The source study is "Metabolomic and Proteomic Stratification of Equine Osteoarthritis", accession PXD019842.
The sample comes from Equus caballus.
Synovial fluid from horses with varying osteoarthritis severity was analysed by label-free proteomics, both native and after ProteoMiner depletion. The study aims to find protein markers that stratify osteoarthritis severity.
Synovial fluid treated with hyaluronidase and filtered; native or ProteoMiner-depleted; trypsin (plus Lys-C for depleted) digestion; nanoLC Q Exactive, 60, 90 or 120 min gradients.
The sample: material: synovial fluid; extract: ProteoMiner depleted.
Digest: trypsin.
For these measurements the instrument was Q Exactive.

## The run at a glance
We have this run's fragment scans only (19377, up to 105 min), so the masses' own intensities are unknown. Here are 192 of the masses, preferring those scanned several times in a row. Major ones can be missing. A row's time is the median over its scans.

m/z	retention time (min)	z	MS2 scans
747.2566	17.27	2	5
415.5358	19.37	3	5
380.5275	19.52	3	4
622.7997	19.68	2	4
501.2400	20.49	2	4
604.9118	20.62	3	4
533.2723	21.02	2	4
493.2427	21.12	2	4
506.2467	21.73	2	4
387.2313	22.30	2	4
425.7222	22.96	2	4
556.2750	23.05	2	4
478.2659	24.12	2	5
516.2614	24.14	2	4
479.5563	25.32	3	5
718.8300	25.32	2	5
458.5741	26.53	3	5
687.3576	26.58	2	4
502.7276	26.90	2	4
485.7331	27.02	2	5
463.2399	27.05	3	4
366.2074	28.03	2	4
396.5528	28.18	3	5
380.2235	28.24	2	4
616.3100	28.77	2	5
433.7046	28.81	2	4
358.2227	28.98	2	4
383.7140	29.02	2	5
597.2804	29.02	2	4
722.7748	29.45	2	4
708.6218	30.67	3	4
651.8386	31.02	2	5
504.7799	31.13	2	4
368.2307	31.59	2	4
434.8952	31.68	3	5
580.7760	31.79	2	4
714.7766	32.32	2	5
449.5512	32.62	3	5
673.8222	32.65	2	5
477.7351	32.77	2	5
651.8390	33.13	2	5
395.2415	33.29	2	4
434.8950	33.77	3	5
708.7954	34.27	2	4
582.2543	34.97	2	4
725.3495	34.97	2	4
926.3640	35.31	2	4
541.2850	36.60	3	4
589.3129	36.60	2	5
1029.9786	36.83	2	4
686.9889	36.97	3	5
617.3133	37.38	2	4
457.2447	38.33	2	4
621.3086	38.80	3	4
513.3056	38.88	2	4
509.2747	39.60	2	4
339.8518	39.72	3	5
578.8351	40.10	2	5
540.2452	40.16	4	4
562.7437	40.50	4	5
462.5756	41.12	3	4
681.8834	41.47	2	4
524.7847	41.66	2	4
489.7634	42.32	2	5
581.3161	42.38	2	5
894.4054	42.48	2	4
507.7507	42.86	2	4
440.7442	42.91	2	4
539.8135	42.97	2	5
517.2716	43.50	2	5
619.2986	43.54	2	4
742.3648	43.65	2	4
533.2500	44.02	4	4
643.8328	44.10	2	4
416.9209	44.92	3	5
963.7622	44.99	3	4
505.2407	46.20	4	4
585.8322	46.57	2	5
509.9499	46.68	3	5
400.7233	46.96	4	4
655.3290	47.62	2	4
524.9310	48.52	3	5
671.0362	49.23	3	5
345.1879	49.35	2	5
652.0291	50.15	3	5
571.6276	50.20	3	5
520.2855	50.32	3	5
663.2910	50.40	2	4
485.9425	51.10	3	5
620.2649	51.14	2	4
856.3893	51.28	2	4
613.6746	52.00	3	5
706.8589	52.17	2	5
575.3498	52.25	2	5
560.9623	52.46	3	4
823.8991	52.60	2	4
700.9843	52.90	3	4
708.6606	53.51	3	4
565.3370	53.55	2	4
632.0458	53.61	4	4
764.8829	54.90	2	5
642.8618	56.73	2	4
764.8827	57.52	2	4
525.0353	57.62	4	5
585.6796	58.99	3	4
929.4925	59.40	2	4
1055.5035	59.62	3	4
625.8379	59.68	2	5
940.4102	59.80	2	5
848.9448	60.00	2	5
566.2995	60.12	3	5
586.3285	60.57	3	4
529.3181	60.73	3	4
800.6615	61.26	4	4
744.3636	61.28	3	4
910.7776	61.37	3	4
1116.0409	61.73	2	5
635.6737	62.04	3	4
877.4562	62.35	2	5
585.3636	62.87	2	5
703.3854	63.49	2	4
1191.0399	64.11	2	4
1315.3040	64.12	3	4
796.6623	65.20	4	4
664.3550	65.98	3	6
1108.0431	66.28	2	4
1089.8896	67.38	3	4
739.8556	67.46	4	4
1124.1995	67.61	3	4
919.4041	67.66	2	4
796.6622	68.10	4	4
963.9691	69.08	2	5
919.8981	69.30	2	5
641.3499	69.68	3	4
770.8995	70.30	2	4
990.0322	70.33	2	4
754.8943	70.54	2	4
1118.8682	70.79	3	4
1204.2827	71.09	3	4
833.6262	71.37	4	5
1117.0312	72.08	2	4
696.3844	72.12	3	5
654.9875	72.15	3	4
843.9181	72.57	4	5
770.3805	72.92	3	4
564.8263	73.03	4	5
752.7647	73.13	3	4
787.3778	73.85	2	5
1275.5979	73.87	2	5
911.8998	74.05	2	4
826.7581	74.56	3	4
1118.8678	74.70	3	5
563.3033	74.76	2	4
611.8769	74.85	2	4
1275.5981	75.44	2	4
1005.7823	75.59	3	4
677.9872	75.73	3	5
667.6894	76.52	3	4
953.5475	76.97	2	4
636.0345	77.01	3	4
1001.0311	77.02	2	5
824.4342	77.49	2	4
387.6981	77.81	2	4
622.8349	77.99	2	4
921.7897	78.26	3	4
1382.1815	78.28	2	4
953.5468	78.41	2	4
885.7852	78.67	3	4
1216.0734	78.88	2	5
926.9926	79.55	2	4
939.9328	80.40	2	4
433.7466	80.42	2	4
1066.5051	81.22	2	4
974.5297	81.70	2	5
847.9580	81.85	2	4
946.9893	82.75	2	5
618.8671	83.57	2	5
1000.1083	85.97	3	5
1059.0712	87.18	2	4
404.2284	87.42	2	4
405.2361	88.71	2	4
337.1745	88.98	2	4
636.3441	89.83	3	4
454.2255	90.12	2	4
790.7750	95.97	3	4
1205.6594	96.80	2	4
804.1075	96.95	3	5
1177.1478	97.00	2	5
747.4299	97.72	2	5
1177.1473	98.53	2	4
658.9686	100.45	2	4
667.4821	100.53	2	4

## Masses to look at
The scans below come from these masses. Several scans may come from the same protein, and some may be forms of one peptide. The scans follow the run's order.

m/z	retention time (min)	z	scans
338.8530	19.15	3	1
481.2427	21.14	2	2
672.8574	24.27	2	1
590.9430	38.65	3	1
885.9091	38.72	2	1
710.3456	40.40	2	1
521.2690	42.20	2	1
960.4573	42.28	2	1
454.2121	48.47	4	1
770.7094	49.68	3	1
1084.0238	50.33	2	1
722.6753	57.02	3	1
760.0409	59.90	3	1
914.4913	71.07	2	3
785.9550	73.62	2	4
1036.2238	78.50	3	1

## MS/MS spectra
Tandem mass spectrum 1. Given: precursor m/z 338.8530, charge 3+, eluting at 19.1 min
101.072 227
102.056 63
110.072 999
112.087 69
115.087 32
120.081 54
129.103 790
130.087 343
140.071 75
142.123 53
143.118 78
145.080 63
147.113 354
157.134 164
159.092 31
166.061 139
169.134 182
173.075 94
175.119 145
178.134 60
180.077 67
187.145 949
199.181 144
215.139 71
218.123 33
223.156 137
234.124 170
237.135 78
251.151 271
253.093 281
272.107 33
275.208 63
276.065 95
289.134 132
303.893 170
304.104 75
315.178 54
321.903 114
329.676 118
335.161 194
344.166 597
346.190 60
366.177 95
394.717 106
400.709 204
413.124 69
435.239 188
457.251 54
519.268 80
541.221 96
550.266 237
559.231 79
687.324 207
First choice: TLLHDC[+57.0215]KK
ID confidence: 0.99
Protein: Cytosolic non-specific dipeptidase (CNDP2, F7B5P1)
Assignments: immonium H 110.07, a2 187.15, y1-H2O 129.10, y5++ 344.17, y1 147.11, y1-NH3 130.09, int HD 253.09, int LH 251.15, y4 550.27, y5 687.32, y6++ 400.71, y5-H2O++ 335.16, y3 435.24, int LH-CO 223.16, int C[+57.0215]K 289.13, int HDC[+57.0215]K 541.22, int LHD 366.18, int DC[+57.0215] 276.07, b2 215.14, int HDC[+57.0215] 413.12, y2 275.21, y7++ 457.25, y3++ 218.12

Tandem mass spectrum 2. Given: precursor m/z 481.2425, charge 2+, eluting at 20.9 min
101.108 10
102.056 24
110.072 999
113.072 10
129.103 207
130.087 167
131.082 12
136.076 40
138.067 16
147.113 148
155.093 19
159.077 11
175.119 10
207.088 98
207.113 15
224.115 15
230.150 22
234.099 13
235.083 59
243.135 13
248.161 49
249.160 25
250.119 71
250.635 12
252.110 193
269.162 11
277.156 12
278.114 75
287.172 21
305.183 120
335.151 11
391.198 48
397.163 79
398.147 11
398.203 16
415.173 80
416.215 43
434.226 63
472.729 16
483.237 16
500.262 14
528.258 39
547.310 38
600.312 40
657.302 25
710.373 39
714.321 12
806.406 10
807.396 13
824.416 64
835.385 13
First choice: HNYIEGTK
ID confidence: 0.99
Protein: Cytosolic non-specific dipeptidase (CNDP2, F7B5P1)
Assignments: immonium H 110.07, y1-H2O 129.10, b2 252.11, y1-NH3 130.09, y1 147.11, y3 305.18, b3 415.17, b3-H2O 397.16, int NY 278.11, int NY-CO 250.12, y7 824.42, y4 434.23, b2-NH3 235.08, y2 248.16, int NYI 391.20, y4-H2O 416.22, immonium Y 136.08, y6 710.37, b4 528.26, y5 547.31, b5 657.30, int YI-CO 249.16, immonium E 102.06, y2-H2O 230.15, y3-H2O 287.17, precursor-NH3++ 472.73, a2 224.12, a4 500.26, b2-H2O 234.10, int IE 243.14, y7-NH3 807.40, int GT-CO 131.08, b6 714.32, int YI 277.16, int GT 159.08, b3-NH3 398.15, immonium K 101.11, y7-H2O 806.41

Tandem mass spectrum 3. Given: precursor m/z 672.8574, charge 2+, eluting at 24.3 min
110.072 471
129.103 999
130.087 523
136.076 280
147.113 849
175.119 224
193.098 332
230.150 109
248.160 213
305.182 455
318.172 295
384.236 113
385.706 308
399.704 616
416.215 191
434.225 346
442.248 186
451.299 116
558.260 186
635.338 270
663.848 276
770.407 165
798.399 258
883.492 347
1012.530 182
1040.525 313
Against scan 2, this peptide measures about 383.23 Da heavier. Shared peaks include scan 2's y1, y2, y3 and y4. Moved by the same mass: scan 2's b2 to 635.34 (b5 here), b3 to 798.40 (b6 here), b5 to 1040.53 (b8 here).
First choice: LNRHNYIEGTK
ID confidence: 0.99
Protein: Cytosolic non-specific dipeptidase (CNDP2, F7B5P1)
Assignments: y1-H2O 129.10, y1 147.11, b6++ 399.70, y1-NH3 130.09, immonium H 110.07, y3 305.18, y4 434.23, b8 1040.53, b5++ 318.17, immonium Y 136.08, precursor-H2O++ 663.85, b5 635.34, b6 798.40, y2 248.16, y4-H2O 416.22, a8 1012.53, a6 770.41, b3 384.24, y2-H2O 230.15

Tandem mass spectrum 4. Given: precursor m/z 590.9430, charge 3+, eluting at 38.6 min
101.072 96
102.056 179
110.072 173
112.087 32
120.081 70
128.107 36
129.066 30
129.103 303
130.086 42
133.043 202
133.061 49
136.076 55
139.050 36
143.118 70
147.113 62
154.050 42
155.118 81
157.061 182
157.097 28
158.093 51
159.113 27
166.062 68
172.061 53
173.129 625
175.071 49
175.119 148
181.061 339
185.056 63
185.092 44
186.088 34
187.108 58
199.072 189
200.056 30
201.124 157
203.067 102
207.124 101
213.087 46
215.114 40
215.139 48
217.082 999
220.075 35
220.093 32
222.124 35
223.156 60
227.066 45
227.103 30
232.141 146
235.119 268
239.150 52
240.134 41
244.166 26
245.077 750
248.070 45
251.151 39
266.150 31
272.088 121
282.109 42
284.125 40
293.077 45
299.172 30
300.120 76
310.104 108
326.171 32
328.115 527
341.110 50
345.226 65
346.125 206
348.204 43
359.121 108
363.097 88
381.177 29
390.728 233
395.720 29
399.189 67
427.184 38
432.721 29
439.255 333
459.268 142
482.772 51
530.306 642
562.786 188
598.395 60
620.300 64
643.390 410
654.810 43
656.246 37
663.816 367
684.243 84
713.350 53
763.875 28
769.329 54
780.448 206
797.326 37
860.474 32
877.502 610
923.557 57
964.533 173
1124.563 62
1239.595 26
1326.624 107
First choice: DETVSDC[+57.0215]SPHIANIGR
ID confidence: 0.99
Protein: F-actin-capping protein subunit beta (CAPZB, A0A9L0S1R2)
Assignments: a2 217.08, b2 245.08, y5 530.31, int TV-CO 173.13, y8 877.50, b3-H2O 328.12, y6 643.39, y12++ 663.82, y8++ 439.26, int PH 235.12, y7++ 390.73, b3 346.13, y7 780.45, immonium C(cam) 133.04, y10++ 562.79, immonium E 102.06, immonium H 110.07, y9 964.53, int TV 201.12, y1 175.12, y2 232.14, y4 459.27, y12 1326.62, int SD 203.07, int PH-CO 207.12, int SDC[+57.0215] 363.10, y3 345.23, y11++ 620.30, int SD-H2O 185.06, y10 1124.56, int HI-CO 223.16, int VS 187.11, y13++ 713.35, y1-NH3 158.09, y9++ 482.77, int SD-CO 175.07, int C[+57.0215]S 248.07, b2-H2O 227.07, int SP 185.09, int PHI 348.20, y12-H2O++ 654.81, y2-NH3 215.11, int HI 251.15, b4-H2O 427.18, int C[+57.0215]S-CO 220.08, int AN 186.09, y8-NH3 860.47, immonium R-NH3 112.09, int IAN 299.17, int SP-CO 157.10, y14++ 763.88, int VS-CO 159.11, y11 1239.60

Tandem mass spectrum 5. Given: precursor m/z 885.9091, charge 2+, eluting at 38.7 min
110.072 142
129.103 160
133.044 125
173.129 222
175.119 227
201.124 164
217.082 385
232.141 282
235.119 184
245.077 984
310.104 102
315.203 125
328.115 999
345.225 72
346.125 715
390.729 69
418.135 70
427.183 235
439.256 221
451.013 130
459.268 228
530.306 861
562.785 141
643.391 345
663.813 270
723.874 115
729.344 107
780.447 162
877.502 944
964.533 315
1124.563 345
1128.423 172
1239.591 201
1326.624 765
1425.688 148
Same neutral mass as scan 4, in a different charge state and at about the same time. Recurring here: that scan's y8, y8++, y9, y10, y10++, y11, y12 and y12++.
First choice: DETVSDC[+57.0215]SPHIANIGR
ID confidence: 0.99
Protein: F-actin-capping protein subunit beta (CAPZB, A0A9L0S1R2)
Assignments: b3-H2O 328.12, b2 245.08, y8 877.50, y5 530.31, y12 1326.62, b3 346.13, a2 217.08, y10 1124.56, y6 643.39, y9 964.53, y2 232.14, y12++ 663.81, b4-H2O 427.18, y4 459.27, y1 175.12, int TV-CO 173.13, y8++ 439.26, y11 1239.59, int PH 235.12, b10 1128.42, int TV 201.12, y7 780.45, y13 1425.69, immonium H 110.07, y10++ 562.79, immonium C(cam) 133.04, y3 345.23

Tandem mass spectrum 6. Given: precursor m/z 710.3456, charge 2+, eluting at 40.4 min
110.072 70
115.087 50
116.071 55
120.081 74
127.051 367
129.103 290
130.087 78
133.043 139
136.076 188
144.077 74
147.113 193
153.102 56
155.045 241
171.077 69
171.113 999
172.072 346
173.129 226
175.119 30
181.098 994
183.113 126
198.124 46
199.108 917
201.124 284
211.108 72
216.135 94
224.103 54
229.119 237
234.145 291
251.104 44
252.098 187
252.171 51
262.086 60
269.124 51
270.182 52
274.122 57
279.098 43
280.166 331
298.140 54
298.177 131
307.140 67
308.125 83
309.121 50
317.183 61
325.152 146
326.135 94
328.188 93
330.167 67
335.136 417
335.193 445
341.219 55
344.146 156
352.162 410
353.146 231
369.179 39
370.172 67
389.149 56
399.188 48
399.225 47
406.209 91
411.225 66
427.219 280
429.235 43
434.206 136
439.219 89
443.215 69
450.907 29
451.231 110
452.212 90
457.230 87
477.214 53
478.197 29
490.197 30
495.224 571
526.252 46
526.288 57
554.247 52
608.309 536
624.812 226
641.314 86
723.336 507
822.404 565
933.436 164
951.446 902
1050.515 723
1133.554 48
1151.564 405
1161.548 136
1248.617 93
First choice: GNPTVEVDLC[+57.0215]TSK
ID confidence: 0.99
Protein: phosphopyruvate hydratase (ENO1, A0A3Q2IEM4)
Assignments: int PT-CO 171.11, int PT-H2O 181.10, int PT 199.11, y8 951.45, y9 1050.52, y4 495.22, y7 822.40, y5 608.31, y6 723.34, y3 335.19, b4-H2O 352.16, y10 1151.56, b2 172.07, int PTV-H2O 280.17, y2 234.15, y1-H2O 129.10, int TV 201.12, int PTVE 427.22, b2-NH3 155.05, int VE 229.12, b4-NH3 353.15, y11++ 624.81, int TV-CO 173.13, y1 147.11, b3-NH3 252.10, y8-H2O 933.44, int EVD 344.15, immonium C(cam) 133.04, int PTV 298.18, int TV-H2O 183.11, b5-H2O 451.23, y2-H2O 216.14, int EVD-H2O 326.14, y11 1248.62, int VEV 328.19, b5-NH3 452.21, int EVDL 457.23, int PTVEVD 641.31, y1-NH3 130.09, a2 144.08, int VE-H2O 211.11, int VEVD 443.22, b4 370.17, int TVE 330.17, y3-H2O 317.18, int C[+57.0215]T 262.09, int LC[+57.0215] 274.12, int PTVEV 526.29, int DLC[+57.0215] 389.15, y4-H2O 477.21, b3 269.12, y10-H2O 1133.55, int TVEV 429.24, int DLC[+57.0215]T 490.20, y4-NH3 478.20

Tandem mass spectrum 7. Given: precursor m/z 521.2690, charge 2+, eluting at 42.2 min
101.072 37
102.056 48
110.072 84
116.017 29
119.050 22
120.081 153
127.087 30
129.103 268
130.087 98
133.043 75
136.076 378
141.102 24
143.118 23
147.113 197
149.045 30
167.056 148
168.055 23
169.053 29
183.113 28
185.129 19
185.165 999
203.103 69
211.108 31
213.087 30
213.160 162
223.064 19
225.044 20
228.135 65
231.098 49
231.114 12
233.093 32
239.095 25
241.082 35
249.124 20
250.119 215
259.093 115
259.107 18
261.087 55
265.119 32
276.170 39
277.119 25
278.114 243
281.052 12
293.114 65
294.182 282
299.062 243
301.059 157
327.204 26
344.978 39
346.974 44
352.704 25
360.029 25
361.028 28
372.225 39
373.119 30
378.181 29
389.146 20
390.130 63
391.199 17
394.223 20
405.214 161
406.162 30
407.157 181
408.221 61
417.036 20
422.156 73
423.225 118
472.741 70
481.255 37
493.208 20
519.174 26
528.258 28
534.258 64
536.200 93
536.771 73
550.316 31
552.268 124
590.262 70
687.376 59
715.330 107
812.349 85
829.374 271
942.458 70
First choice: VINYEEFK
ID confidence: 0.99
Protein: Tubulin polymerization-promoting protein family member 3 (TPPP3, A0A9L0T629)
Assignments: a2 185.17, immonium Y 136.08, y2 294.18, y6 829.37, y1-H2O 129.10, int NY 278.11, int NY-CO 250.12, y1 147.11, int NYE 407.16, b2 213.16, y3-H2O 405.21, immonium F 120.08, y4 552.27, y3 423.23, int EE 259.09, y5 715.33, y1-NH3 130.09, int NYEE 536.20, y6-NH3 812.35, int YEE 422.16, y7 942.46, int YE 293.11, int IN 228.14, y4-H2O 534.26, int EE-CO 231.10, immonium E 102.06, y2-H2O 276.17, int EE-H2O 241.08, int YE-CO 265.12, int EEF 406.16, b3 327.20, int EF 277.12, int EF-CO 249.12, int NYE-H2O 389.15, int EF-H2O 259.11, int INY 391.20

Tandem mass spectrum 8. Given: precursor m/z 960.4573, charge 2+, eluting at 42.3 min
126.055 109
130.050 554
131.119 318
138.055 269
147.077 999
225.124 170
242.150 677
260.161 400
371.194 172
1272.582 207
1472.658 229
First choice: LQEEMVQREEAESTLQ
ID confidence: 0.90
Protein: Vimentin (VIM, F7B5C4)
Assignments: y1 147.08, b2 242.15, y1-NH3 130.05, y2 260.16, b12 1472.66, b10 1272.58, b3 371.19, b2-NH3 225.12

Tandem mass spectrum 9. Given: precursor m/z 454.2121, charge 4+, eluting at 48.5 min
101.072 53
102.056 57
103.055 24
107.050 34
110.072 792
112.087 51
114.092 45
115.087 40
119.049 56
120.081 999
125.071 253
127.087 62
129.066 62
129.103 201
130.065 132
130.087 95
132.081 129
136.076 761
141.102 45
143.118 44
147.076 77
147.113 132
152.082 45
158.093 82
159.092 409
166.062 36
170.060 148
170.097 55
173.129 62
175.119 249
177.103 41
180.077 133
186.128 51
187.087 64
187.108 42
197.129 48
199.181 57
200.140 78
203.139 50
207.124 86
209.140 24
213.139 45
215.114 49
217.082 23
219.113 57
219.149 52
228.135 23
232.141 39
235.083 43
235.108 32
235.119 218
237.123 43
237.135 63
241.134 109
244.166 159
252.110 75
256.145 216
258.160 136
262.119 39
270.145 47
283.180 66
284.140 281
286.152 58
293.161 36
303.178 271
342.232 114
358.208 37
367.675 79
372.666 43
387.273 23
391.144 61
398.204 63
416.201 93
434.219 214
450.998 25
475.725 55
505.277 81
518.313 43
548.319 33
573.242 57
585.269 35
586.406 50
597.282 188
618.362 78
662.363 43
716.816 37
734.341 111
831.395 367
First choice: PWVSDFNHPHYMAGR
ID confidence: 0.98
Protein: Cytosolic non-specific dipeptidase (CNDP2, F7B5P1)
Assignments: immonium F 120.08, immonium H 110.07, immonium Y 136.08, immonium W 159.09, y7 831.40, b2 284.14, y3 303.18, y1 175.12, int HP 235.12, a2 256.15, y4 434.22, y5 597.28, y6 734.34, y7++ 416.20, int HP-CO 207.12, y1-NH3 158.09, y6++ 367.68, int NH 252.11, int AG 129.07, y3-NH3 286.15, int AG-CO 101.07, immonium R-NH3 112.09, y2-NH3 215.11, int VS 187.11, y2 232.14, int FN 262.12, b5 585.27

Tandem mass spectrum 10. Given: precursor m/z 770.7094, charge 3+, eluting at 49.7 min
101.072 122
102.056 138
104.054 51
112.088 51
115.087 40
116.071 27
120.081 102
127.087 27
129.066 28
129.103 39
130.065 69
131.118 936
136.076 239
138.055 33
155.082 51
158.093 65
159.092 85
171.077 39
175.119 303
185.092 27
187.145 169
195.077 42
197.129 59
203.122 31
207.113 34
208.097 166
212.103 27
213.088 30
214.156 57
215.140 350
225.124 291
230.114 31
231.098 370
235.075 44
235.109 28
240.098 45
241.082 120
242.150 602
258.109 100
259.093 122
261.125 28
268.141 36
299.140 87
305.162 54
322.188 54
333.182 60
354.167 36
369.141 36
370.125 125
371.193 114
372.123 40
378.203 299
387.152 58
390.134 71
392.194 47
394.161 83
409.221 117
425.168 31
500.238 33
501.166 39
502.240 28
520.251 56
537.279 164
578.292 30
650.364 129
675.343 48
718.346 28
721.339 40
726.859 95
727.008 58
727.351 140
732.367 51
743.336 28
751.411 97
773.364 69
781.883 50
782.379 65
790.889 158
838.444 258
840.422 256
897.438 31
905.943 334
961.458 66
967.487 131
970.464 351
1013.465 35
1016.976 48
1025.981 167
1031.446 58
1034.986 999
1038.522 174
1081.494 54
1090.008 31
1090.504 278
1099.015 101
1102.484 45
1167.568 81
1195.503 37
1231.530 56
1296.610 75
Against scan 8, this peptide measures about 390.21 Da heavier. Recurring here: scan 8's b2 and b3. Shifted by that mass: that scan's y1 to 537.28 (y4 here), y2 to 650.36 (y5 here).
First choice: LQEEMVQREEAESTLQSFR
ID confidence: 0.99
Protein: Vimentin (VIM, F7B5C4)
Assignments: y17++ 1034.99, b2 242.15, int EE-CO 231.10, y16++ 970.46, int TL 215.14, y15++ 905.94, y1 175.12, b2-NH3 225.12, y18-NH3++ 1090.50, y7 838.44, y14++ 840.42, y9 1038.52, int TL-CO 187.15, y17-H2O++ 1025.98, y4 537.28, y13++ 790.89, immonium E 102.06, y8 967.49, y5 650.36, immonium Q 101.07, int EE 259.09, int EE-H2O 241.08, y3 409.22, b3 371.19, immonium F 120.08, y18++ 1099.02, int QE 258.11, y6 751.41, y12++ 726.86, y10 1167.57, y11 1296.61, int EEM 390.13, y16-H2O++ 961.46, y1-NH3 158.09, y13-NH3++ 782.38, int TL-H2O 197.13, int QEE 387.15, a2 214.16, y4-NH3 520.25, y2 322.19, y2-NH3 305.16, immonium M 104.05, immonium R-NH3 112.09, y13-H2O++ 781.88, y3-NH3 392.19, int QE-H2O 240.10, int EEM-H2O 372.12, b3-NH3 354.17, int QEE-H2O 369.14, int SF-CO 207.11, b4 500.24, y18-H2O++ 1090.01, int QE-CO 230.11, y15-NH3++ 897.44, y12-NH3++ 718.35, int SF 235.11

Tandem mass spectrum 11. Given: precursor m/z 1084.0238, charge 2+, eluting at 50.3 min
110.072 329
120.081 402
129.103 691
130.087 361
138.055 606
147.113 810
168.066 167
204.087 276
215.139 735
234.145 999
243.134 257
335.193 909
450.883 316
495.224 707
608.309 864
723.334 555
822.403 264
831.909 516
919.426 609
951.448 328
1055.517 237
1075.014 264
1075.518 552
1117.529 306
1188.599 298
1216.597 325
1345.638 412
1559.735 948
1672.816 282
Relative to scan 6, this peptide measures about 747.36 Da heavier. The peaks in common include scan 6's y1, y2, y3, y4, y5, y6, y7 and y8. Shifted by that mass: that scan's b2 to 919.43 (b8 here), b4 to 1117.53 (b10 here).
First choice: EIFDSRGNPTVEVDLC[+57.0215]TSK
ID confidence: 0.99
Protein: phosphopyruvate hydratase (ENO1, A0A3Q2IEM4)
Assignments: y2 234.15, b14 1559.74, y3 335.19, y5 608.31, y1 147.11, a2 215.14, y4 495.22, y1-H2O 129.10, b8 919.43, y6 723.33, precursor-NH3++ 1075.52, y15++ 831.91, b12 1345.64, immonium F 120.08, y1-NH3 130.09, y8 951.45, b11 1216.60, b10 1117.53, a11 1188.60, b15 1672.82, y7 822.40, precursor-H2O++ 1075.01, b2 243.13

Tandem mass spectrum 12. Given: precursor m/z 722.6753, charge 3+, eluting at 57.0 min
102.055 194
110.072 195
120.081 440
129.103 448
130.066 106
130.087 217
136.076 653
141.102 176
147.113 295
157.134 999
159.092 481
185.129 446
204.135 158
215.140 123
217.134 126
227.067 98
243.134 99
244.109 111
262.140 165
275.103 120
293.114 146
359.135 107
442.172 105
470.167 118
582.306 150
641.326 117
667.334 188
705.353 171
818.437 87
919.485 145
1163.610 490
First choice: ALEDGWDSEPFTLTERDGK
ID confidence: 0.90
Protein: Cytosolic non-specific dipeptidase (CNDP2, F7B5P1)
Assignments: a2 157.13, y10 1163.61, immonium W 159.09, y1-H2O 129.10, b2 185.13, immonium F 120.08, y1 147.11, y1-NH3 130.09, immonium E 102.06, y6 705.35, y2 204.14, y10++ 582.31, y8 919.49, int TL 215.14, int GW 244.11, int DGW 359.14, int LE 243.13, y7 818.44

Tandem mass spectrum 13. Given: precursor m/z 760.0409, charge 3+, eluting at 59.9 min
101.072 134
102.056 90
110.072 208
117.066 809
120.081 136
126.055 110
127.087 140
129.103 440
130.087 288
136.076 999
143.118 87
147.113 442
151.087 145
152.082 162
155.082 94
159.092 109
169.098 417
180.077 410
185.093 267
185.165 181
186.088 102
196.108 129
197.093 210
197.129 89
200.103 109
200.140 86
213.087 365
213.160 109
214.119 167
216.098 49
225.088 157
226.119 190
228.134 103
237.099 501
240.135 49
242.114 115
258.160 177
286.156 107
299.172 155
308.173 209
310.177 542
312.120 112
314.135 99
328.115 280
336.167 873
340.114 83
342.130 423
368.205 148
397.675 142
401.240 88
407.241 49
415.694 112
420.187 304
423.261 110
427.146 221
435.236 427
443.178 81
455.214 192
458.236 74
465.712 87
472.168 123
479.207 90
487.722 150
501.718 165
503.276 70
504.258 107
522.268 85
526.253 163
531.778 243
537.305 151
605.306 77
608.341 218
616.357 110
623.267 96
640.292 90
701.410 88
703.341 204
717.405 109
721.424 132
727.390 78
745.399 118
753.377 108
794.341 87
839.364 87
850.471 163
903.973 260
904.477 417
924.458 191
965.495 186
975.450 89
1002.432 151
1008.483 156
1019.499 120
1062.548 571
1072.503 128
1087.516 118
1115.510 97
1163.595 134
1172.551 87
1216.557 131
First choice: [+57.0215]-SPDDPNRYITPDELANLYK
ID confidence: 0.70
Protein: phosphopyruvate hydratase (ENO1, A0A3Q2IEM4), if the peptide is right
Assignments: immonium Y 136.08, a1 117.07, y9 1062.55, y2 310.18, y1 147.11, y1-H2O 129.10, int PDE 342.13, y15++ iso1 904.48, b7++ 420.19, y1-NH3 130.09, int PDD 328.12, y15++ 903.97, y9++ 531.78, y5 608.34, int PDEL 455.21, y8 965.50, a2 214.12, b8++ 501.72, y7 850.47, int PDELA 526.25, int LAN 299.17, b8 1002.43, y4 537.31, int PNR 368.21, y10 1163.60, y6 721.42, b10 1216.56, b4 472.17, a9 1087.52, int PNRYIT 745.40, b2 242.11, y3 423.26, int TPD 314.14, b9 1115.51, int PDELAN 640.29, immonium E 102.06, b7 839.36, int TPDE 443.18

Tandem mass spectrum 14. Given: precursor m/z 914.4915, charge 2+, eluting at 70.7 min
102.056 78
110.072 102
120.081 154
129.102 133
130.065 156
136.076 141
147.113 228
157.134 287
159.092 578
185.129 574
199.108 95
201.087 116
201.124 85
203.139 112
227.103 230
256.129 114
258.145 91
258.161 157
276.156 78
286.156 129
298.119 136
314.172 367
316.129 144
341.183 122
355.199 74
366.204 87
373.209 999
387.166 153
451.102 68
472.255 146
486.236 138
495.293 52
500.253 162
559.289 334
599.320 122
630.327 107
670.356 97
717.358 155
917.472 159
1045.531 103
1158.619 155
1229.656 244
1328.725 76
First choice: LAEWVAIQSISAWPEK
ID confidence: 0.99
Protein: Cytosolic non-specific dipeptidase (CNDP2, F7B5P1)
Assignments: y3 373.21, immonium W 159.09, b2 185.13, b3 314.17, y4 559.29, a2 157.13, y11 1229.66, int PE 227.10, y1 147.11, b4 500.25, y8 917.47, int WV-CO 258.16, y10 1158.62, y6 717.36, int AEW 387.17, a4 472.26, int EW 316.13, int AEWV 486.24, int EW-H2O 298.12, y1-H2O 129.10, int WV 286.16, b5 599.32, int AE 201.09, y5 630.33, y9 1045.53, b6 670.36, int PE-CO 199.11, y2-H2O 258.15, int SI 201.12, y2 276.16, immonium E 102.06, y12 1328.73, y3-H2O 355.20

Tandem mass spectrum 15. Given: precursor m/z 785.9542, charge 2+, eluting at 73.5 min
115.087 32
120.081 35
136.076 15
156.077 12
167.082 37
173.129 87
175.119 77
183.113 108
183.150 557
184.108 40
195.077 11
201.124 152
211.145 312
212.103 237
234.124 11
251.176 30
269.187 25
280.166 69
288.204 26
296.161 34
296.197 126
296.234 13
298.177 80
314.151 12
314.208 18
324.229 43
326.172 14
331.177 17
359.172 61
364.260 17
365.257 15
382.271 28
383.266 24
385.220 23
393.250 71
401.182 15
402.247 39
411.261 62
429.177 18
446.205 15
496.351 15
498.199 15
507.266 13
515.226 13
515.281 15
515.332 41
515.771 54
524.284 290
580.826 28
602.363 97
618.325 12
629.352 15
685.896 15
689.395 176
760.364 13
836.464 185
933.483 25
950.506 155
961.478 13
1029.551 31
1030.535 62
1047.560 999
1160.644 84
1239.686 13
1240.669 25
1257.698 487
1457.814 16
First choice: ISLPLPNFSSLNLR
ID confidence: 0.99
Protein: Vimentin (VIM, F7B5C4)
Assignments: y9 1047.56, int LP-CO 183.15, y11 1257.70, int LP 211.15, y9++ 524.28, int PN 212.10, y7 836.46, y6 689.40, y8 950.51, b2 201.12, b3-H2O 296.20, b2-H2O 183.11, y5 602.36, a2 173.13, y10 1160.64, int SLP 298.18, y1 175.12, b4-H2O 393.25, int SLP-H2O 280.17, b4 411.26, y9-NH3 1030.54, int PNF 359.17, y9-NH3++ 515.77, int LPL 324.23, y4 515.33, int PN-CO 184.11, y3 402.25, immonium F 120.08, y9-H2O 1029.55, y10++ 580.83, y2 288.20, y8-NH3 933.48, y11-NH3 1240.67, a4 383.27, y3-NH3 385.22, b3 314.21, y13 1457.81, y11++ 629.35, y12++ 685.90, y9-H2O++ 515.28, int PNFS 446.21, y11-H2O 1239.69

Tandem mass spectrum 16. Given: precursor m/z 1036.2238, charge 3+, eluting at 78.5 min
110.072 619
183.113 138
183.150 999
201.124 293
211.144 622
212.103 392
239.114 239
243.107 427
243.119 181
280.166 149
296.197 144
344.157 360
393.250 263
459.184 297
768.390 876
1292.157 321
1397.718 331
First choice: ISLPLPNFSSLNLRETNLESLPLVDTHS
ID confidence: 0.60
Protein: Vimentin (VIM, F7B5C4), if the peptide is right
Assignments: int LP-CO 183.15, y7 768.39, int LP 211.14, immonium H 110.07, y2 243.11, int PN 212.10, y3 344.16, y23++ 1292.16, y4 459.18, b2 201.12, b4-H2O 393.25, int TH 239.11, b3-H2O 296.20, b2-H2O 183.11

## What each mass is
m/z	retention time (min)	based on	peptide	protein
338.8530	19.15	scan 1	TLLHDC[+57.0215]KK	CNDP2
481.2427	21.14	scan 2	HNYIEGTK	CNDP2
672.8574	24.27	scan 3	LNRHNYIEGTK	CNDP2
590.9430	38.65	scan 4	DETVSDC[+57.0215]SPHIANIGR	CAPZB
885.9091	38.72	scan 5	DETVSDC[+57.0215]SPHIANIGR	CAPZB
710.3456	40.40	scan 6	GNPTVEVDLC[+57.0215]TSK	ENO1
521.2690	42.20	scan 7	VINYEEFK	TPPP3
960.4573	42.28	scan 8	LQEEMVQREEAESTLQ	VIM
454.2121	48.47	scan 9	PWVSDFNHPHYMAGR	CNDP2
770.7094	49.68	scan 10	LQEEMVQREEAESTLQSFR	VIM
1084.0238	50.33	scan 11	EIFDSRGNPTVEVDLC[+57.0215]TSK	ENO1
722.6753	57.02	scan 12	ALEDGWDSEPFTLTERDGK	CNDP2
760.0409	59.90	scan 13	[+57.0215]-SPDDPNRYITPDELANLYK (uncertain)	ENO1, if the peptide is right
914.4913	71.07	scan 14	LAEWVAIQSISAWPEK	CNDP2
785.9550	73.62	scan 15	ISLPLPNFSSLNLR	VIM
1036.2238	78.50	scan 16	ISLPLPNFSSLNLRETNLESLPLVDTHS (uncertain)	VIM, if the peptide is right

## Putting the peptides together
- Scans 1, 2, 3, 9, 12 and 14: 6 peptides of Cytosolic non-specific dipeptidase (CNDP2, F7B5P1). These scans cover residues 22-37, 106-124, 295-302, 384-398 and 451-461 of its 475 residues.
- Scans 6 and 11: 2 peptides of phosphopyruvate hydratase (ENO1, A0A3Q2IEM4). These scans cover residues 133-151 of its 557 residues. Scan 13 may belong here too.
- Scans 8, 10 and 15: 3 peptides of Vimentin (VIM, F7B5C4). These scans cover residues 189-207 and 411-424 of its 471 residues. Scan 16 may belong here too.